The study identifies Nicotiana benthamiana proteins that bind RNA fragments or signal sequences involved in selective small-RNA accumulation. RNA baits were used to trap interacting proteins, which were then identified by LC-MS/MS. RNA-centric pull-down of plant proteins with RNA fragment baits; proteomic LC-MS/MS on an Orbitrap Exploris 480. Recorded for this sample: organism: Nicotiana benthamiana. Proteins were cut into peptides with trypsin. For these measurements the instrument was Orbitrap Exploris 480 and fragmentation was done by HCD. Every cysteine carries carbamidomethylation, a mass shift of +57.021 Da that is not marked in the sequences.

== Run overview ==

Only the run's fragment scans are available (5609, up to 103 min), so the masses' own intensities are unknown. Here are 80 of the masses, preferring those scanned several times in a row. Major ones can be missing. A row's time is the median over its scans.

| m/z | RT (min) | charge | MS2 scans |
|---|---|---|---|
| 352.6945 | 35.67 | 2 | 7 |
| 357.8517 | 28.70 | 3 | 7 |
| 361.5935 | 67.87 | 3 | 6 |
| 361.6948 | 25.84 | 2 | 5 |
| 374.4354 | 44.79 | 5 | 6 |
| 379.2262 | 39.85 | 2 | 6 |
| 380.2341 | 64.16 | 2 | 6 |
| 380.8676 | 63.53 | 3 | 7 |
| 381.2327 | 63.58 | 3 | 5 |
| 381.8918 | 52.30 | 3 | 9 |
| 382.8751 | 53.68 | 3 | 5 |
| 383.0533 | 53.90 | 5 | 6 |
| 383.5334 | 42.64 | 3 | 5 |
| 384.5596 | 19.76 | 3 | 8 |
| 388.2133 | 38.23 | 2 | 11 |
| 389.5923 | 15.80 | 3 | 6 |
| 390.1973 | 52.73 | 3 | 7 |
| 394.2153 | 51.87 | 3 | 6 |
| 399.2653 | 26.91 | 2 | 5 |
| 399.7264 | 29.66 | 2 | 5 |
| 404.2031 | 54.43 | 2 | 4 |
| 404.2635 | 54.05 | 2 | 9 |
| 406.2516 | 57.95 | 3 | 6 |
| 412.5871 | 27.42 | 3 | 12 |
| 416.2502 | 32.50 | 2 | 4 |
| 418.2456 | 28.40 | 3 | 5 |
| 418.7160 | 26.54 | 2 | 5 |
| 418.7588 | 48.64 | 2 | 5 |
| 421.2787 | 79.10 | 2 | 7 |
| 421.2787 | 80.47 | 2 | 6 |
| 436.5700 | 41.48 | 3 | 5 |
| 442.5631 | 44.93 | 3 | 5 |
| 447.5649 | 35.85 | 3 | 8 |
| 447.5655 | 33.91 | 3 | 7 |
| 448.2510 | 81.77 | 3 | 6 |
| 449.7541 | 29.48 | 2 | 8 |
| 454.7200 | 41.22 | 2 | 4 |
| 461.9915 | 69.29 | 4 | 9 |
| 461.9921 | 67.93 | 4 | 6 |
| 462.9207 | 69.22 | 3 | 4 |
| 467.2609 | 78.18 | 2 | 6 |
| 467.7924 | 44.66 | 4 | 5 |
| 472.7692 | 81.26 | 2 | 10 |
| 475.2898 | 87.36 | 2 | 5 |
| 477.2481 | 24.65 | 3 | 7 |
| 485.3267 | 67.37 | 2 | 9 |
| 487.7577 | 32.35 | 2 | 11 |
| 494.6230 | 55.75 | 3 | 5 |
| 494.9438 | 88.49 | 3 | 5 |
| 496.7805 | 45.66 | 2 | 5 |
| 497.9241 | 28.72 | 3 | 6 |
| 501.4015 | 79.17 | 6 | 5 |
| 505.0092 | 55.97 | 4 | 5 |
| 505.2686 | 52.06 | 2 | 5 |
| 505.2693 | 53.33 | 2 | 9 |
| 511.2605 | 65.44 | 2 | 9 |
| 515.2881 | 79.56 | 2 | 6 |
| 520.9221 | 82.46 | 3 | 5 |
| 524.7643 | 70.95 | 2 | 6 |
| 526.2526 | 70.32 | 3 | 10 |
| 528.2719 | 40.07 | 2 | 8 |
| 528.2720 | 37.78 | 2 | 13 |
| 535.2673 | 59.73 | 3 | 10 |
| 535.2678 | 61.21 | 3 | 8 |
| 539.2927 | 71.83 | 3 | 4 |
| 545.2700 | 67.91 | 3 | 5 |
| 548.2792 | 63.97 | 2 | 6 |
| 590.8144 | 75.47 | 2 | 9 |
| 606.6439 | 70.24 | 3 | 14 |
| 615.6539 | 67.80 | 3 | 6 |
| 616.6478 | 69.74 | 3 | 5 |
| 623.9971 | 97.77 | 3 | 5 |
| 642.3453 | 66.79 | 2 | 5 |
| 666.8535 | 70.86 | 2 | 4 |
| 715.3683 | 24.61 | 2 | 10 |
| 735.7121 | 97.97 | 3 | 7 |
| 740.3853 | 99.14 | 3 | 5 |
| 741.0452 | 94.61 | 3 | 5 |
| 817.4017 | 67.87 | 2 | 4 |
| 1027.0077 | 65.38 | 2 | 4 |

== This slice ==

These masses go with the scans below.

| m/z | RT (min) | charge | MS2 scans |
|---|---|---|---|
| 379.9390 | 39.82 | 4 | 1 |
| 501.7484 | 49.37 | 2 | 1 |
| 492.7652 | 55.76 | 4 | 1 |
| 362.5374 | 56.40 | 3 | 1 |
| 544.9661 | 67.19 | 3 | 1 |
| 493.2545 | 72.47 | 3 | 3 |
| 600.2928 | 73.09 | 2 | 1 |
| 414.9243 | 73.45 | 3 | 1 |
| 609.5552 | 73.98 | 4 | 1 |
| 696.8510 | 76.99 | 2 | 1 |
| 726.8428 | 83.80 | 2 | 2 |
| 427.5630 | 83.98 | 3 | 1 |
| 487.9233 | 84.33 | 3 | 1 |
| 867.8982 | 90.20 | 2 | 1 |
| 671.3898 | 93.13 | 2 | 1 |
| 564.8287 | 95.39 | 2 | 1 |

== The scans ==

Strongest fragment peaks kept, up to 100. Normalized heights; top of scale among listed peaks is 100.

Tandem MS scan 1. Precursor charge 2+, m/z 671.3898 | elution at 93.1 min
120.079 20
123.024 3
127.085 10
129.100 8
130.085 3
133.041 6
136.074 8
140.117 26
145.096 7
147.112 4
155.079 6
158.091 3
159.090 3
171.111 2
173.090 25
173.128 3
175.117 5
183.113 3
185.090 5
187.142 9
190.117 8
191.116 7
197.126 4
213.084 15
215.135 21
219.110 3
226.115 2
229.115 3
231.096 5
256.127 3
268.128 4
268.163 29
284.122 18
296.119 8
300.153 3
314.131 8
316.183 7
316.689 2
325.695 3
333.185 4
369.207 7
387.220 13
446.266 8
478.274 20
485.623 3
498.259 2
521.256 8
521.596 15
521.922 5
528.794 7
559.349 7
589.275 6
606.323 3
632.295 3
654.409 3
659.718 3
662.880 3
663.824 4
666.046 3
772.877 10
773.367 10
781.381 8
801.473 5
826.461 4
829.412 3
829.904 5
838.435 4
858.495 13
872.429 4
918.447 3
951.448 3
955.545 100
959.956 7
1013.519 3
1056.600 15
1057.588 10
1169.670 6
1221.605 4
Ion assignments: 175.12 is y1; 955.55 is y9; 478.27 is y9^2; 1056.60 is y10; 528.79 is y10^2; 1169.67 is y11; 173.09 is b2; 387.22 is b4; 158.09 is y1-NH3; 155.08 is b2-H2O; 268.16 is b3-H2O; 369.21 is b4-H2O; 145.10 is a2; 316.18 is int. TLT
Possible identities:
  ATLTVPSVLTSPR [toss-up]
  ATLTPVSVLTSPR [long shot]
These differ by one swap of neighbours.

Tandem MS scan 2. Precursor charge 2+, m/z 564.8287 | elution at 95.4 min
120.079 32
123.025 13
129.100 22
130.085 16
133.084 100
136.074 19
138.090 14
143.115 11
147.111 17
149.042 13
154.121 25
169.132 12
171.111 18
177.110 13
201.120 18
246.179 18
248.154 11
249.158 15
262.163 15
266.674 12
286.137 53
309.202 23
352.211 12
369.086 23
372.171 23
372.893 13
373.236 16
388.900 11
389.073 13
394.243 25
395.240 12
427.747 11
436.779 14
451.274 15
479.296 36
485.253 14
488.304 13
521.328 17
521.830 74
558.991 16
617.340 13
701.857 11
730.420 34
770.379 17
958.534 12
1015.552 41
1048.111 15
Ion assignments: 147.11 is y1; 246.18 is y2; 488.30 is y4; 617.34 is y5; 730.42 is y6; 958.53 is y8; 1015.55 is y9; 171.11 is b2; 286.14 is b3; 770.38 is b7; 129.10 is y1-H2O; 130.09 is y1-NH3; 143.12 is a2; 372.17 is int. IEE; 485.25 is int. IIEE
Possible identities:
  IGDIIEELVK [near certain]

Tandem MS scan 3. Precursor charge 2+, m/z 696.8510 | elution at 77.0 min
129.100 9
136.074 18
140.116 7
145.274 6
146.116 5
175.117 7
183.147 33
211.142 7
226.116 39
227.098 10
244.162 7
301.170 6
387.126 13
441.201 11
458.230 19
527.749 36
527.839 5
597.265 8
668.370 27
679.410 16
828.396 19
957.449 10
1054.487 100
Ion assignments: 175.12 is y1; 458.23 is y4; 668.37 is y6; 828.40 is y7; 957.45 is y8; 1054.49 is y9; 527.75 is y9^2; 226.12 is b3; 441.20 is y4-NH3; 183.15 is int. PI-CO; 211.14 is int. PI; 227.10 is int. PE; 597.27 is int. PIPEC
Possible identities:
  GAPIPECPIPGER [near certain]

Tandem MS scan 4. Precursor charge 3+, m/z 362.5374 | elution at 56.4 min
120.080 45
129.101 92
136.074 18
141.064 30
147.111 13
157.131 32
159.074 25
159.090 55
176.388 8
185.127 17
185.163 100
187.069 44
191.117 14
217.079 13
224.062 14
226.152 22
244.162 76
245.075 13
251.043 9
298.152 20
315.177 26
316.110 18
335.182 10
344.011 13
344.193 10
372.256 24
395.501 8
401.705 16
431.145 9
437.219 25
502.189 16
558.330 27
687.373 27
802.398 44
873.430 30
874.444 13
Ion assignments: 147.11 is y1; 244.16 is y2; 372.26 is y3; 558.33 is y4; 687.37 is y5; 344.19 is y5^2; 802.40 is y6; 401.71 is y6^2; 873.43 is y7; 437.22 is y7^2; 129.10 is y1-H2O; 226.15 is y2-H2O; 335.18 is y5-H2O^2; 185.16 is a2; 157.13 is int. IA-CO; 159.07 is int. AD-CO; 185.13 is int. IA; 187.07 is int. AD; 217.08 is int. DE-CO; 245.08 is int. DE; 315.18 is int. WK; 316.11 is int. ADE; 502.19 is int. ADEW; 159.09 is imm(W)
Possible identities:
  VIADEWKPK [near certain]

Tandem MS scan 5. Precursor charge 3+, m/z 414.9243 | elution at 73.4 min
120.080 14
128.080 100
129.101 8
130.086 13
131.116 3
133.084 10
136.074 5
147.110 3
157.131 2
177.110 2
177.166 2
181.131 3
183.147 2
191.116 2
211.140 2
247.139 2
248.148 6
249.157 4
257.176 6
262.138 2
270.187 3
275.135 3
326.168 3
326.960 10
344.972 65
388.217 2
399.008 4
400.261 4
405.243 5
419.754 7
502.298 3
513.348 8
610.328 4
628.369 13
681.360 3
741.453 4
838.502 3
Ion assignments: 147.11 is y1; 400.26 is y3; 513.35 is y4; 257.18 is y4^2; 628.37 is y5; 741.45 is y6; 838.50 is y7; 419.75 is y7^2; 405.24 is b3; 502.30 is b4; 129.10 is y1-H2O; 130.09 is y1-NH3; 275.14 is b2-NH3; 388.22 is b3-NH3; 326.17 is int. PLD; 136.07 is imm(Y)
Possible identities:
  KYLPLDLRPK [near certain]

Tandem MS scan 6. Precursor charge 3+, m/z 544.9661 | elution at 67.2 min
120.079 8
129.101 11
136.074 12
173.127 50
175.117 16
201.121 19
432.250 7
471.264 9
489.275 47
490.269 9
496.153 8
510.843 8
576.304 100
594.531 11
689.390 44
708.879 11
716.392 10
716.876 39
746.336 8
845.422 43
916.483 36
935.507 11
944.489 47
Ion assignments: 175.12 is y1; 432.25 is y4; 489.28 is y5; 576.30 is y6; 689.39 is y7; 716.88 is y14^2; 201.12 is b2; 471.26 is b4; 845.42 is b8; 944.49 is b9; 173.13 is a2; 136.07 is imm(Y)
Possible identities:
  TVNRPYGGVLSGSAVR [near certain]

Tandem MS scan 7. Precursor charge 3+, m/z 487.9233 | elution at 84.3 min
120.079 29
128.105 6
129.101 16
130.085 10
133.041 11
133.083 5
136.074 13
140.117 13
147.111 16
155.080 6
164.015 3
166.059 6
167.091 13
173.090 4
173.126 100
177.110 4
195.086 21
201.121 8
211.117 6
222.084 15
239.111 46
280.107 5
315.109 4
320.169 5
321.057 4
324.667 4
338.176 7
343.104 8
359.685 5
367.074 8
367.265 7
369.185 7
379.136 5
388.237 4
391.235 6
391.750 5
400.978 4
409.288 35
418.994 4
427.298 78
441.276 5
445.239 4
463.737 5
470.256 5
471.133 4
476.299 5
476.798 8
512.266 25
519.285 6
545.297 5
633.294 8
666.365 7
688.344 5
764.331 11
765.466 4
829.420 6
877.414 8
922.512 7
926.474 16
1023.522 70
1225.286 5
Ion assignments: 147.11 is y1; 391.24 is y3; 519.29 is y4; 666.37 is y5; 829.42 is y6; 926.47 is y7; 463.74 is y7^2; 1023.52 is y8; 512.27 is y8^2; 201.12 is b2; 129.10 is y1-H2O; 130.09 is y1-NH3; 173.13 is a2; 211.12 is int. TH-CO; 239.11 is int. TH; 633.29 is int. PPYFQ; 764.33 is int. PPYFQM; 120.08 is imm(F); 136.07 is imm(Y)
Possible identities:
  TVTHPPYFQMIK [near certain]

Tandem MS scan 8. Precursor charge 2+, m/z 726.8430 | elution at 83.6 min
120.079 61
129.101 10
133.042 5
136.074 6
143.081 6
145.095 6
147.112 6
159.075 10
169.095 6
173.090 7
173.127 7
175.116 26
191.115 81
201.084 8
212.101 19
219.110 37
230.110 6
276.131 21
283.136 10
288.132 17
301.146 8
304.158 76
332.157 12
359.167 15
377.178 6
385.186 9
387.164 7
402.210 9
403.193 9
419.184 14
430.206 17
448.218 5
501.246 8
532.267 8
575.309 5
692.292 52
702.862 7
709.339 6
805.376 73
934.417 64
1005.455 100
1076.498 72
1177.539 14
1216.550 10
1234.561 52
Ion assignments: 175.12 is y1; 304.16 is y2; 419.18 is y3; 532.27 is y4; 692.29 is y5; 805.38 is y6; 403.19 is y6^2; 934.42 is y7; 1005.46 is y8; 1076.50 is y9; 1177.54 is y10; 1234.56 is y11; 219.11 is b2; 276.13 is b3; 377.18 is b4; 448.22 is b5; 1216.55 is y11-H2O; 359.17 is b4-H2O; 430.21 is b5-H2O; 501.25 is b6-H2O; 191.12 is a2; 143.08 is int. AA; 145.10 is int. TA-CO; 159.08 is int. GT; 173.09 is int. TA; 201.08 is int. AE; 212.10 is int. GTA-H2O; 230.11 is int. GTA; 301.15 is int. GTAA; 120.08 is imm(F); 133.04 is imm(C(cam))
Possible identities:
  AFGTAAELCIDER [near certain]

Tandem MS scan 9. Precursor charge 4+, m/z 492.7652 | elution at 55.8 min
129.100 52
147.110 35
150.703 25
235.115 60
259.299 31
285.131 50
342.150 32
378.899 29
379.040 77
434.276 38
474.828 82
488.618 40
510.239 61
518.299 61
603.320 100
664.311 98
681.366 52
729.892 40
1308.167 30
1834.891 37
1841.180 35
Ion assignments: 518.30 is y4; 603.32 is y10^2; 681.37 is y12^2; 729.89 is y13^2; 285.13 is b2; 342.15 is b3; 510.24 is b5; 664.31 is b7; 235.12 is int. PH
Possible identities:
  HFGPAPGVPHSHTKPFVR [very likely]

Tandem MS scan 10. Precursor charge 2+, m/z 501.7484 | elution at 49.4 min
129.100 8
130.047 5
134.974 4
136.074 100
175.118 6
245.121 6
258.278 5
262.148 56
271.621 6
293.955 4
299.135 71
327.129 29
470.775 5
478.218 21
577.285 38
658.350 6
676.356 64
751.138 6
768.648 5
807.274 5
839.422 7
Ion assignments: 175.12 is y1; 262.15 is y2; 478.22 is y4; 577.29 is y5; 676.36 is y6; 839.42 is y7; 327.13 is b2; 245.12 is y2-NH3; 658.35 is y6-H2O; 299.14 is a2; 136.07 is imm(Y)
Possible identities:
  YYVVTDSR [near certain]

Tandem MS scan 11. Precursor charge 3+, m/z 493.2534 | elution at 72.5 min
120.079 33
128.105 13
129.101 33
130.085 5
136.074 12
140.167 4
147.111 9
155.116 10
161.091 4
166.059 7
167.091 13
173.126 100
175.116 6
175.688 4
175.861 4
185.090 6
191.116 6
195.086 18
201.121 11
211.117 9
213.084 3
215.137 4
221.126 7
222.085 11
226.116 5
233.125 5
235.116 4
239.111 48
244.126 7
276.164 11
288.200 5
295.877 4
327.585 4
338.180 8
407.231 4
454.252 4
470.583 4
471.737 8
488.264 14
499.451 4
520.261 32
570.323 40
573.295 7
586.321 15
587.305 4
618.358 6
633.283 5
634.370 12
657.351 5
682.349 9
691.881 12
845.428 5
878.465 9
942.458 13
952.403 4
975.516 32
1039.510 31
Against scan 7, this peptide measures about 15.99 Da heavier. Recurring here: scan 7's b2 and y1. Shifted by that mass, divided by the ion's charge: that scan's y3 to 407.23, y5 to 682.35, y7 to 942.46, y7^2 to 471.74, y8 to 1039.51.
Ion assignments: 147.11 is y1; 407.23 is y3; 682.35 is y5; 942.46 is y7; 471.74 is y7^2; 1039.51 is y8; 520.26 is y8^2; 201.12 is b2; 129.10 is y1-H2O; 130.09 is y1-NH3; 878.47 is y7-CH4SO; 975.52 is y8-CH4SO; 488.26 is y8-CH4SO^2; 173.13 is a2; 338.18 is int. VTH; 120.08 is imm(F); 136.07 is imm(Y)
Possible identities:
  TVTHPPYFQM(+15.99)IK [near certain]

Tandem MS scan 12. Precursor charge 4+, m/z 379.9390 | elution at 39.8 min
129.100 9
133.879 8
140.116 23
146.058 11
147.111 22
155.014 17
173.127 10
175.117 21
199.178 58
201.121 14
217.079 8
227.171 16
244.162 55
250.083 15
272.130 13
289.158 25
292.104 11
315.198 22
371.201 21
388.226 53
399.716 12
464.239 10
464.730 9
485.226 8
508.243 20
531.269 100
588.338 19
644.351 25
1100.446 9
Ion assignments: none made
Possible identities: unidentified

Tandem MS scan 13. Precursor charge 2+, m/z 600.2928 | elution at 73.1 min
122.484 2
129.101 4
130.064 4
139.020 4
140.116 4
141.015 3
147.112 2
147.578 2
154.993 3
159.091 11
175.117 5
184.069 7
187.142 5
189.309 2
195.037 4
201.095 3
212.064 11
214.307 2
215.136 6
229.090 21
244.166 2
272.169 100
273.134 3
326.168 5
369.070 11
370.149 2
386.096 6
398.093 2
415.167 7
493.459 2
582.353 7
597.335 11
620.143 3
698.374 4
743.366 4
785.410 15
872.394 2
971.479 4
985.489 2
Ion assignments: 175.12 is y1; 272.17 is y2; 597.34 is y5; 698.37 is y6; 785.41 is y7; 971.48 is y8; 229.09 is b2; 415.17 is b3; 212.06 is b2-NH3; 201.10 is a2; 326.17 is int. PID; 159.09 is imm(W)
Possible identities:
  NNWSTPIDPR [near certain]

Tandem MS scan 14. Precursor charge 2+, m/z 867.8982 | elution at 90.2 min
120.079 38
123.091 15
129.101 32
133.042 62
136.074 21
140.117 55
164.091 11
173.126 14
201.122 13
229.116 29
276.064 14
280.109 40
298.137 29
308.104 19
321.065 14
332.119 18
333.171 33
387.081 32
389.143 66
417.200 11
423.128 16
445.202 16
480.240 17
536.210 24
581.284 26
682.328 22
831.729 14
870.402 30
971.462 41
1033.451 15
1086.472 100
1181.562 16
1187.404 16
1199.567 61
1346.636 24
Ion assignments: 333.17 is y3; 480.24 is y4; 581.28 is y5; 682.33 is y6; 870.40 is y8; 971.46 is y9; 1086.47 is y10; 1199.57 is y11; 1346.64 is y12; 229.12 is b2; 389.14 is b3; 536.21 is b4; 129.10 is y1-H2O; 1181.56 is y11-H2O; 201.12 is a2; 280.11 is int. CF-CO; 308.10 is int. CF; 423.13 is int. DCF; 120.08 is imm(F); 133.04 is imm(C(cam))
Possible identities:
  LDCFLDTSTTTFGEK [near certain]

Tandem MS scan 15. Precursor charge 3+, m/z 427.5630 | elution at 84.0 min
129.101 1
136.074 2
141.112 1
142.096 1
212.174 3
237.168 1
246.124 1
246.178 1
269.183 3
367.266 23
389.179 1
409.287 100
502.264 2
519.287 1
Ion assignments: 246.18 is y2; 519.29 is y4; 389.18 is b3; 502.26 is b4; 129.10 is y1-H2O; 136.07 is imm(Y)
Possible identities:
  KMEIPYCIVK [very likely]

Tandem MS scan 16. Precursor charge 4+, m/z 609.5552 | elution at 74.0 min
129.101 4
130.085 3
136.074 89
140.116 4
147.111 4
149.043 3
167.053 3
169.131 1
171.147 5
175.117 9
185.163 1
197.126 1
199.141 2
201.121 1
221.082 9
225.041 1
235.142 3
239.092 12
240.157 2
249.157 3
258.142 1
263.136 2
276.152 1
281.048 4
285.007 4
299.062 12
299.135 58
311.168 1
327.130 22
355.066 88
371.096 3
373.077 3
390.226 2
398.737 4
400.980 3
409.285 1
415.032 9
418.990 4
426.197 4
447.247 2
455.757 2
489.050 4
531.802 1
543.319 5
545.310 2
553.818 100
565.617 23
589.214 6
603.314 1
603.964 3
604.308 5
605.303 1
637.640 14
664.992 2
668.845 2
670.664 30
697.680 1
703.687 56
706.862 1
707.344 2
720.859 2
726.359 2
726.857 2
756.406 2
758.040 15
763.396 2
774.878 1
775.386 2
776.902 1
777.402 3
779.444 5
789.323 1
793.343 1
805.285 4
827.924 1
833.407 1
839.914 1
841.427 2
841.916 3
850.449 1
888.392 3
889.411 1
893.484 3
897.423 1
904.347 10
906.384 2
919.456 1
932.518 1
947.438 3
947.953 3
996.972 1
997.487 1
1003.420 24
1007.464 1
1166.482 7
Ion assignments: 175.12 is y1; 543.32 is y5; 398.74 is y7^2; 455.76 is y8^2; 553.82 is y10^2; 668.85 is y12^2; 726.36 is y13^2; 565.62 is y15^3; 603.96 is y16^3; 637.64 is y17^3; 670.66 is y18^3; 703.69 is y19^3; 758.04 is y20^3; 327.13 is b2; 426.20 is b3; 779.44 is y7-NH3; 390.23 is y7-NH3^2; 893.48 is y8-NH3; 447.25 is y8-NH3^2; 545.31 is y10-NH3^2; 947.44 is y17-NH3^2; 996.97 is y18-NH3^2; 299.14 is a2; 169.13 is int. PV-CO; 171.15 is int. VV-CO; 197.13 is int. PV; 199.14 is int. VV; 201.12 is int. VT; 235.14 is int. YV-CO; 263.14 is int. YV; 311.17 is int. PVN; 136.07 is imm(Y); 726.86 is y13^2 isotope
Possible identities:
  YYVVTDSRDDDPVNPRPGTLR [near certain]

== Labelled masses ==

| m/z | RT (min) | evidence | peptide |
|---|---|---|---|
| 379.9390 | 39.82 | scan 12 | unknown |
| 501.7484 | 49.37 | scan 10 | YYVVTDSR |
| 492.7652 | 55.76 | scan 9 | HFGPAPGVPHSHTKPFVR |
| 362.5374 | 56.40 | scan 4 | VIADEWKPK |
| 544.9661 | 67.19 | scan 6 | TVNRPYGGVLSGSAVR |
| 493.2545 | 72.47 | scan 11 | TVTHPPYFQM(+15.99)IK |
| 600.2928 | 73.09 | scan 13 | NNWSTPIDPR |
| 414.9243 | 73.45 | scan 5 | KYLPLDLRPK |
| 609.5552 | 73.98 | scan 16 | YYVVTDSRDDDPVNPRPGTLR |
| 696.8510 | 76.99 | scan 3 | GAPIPECPIPGER |
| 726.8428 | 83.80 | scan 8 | AFGTAAELCIDER |
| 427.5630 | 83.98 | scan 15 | KMEIPYCIVK |
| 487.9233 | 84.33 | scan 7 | TVTHPPYFQMIK |
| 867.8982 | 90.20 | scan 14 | LDCFLDTSTTTFGEK |
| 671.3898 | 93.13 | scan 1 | ATLTVPSVLTSPR (uncertain) |
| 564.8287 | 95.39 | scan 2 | IGDIIEELVK |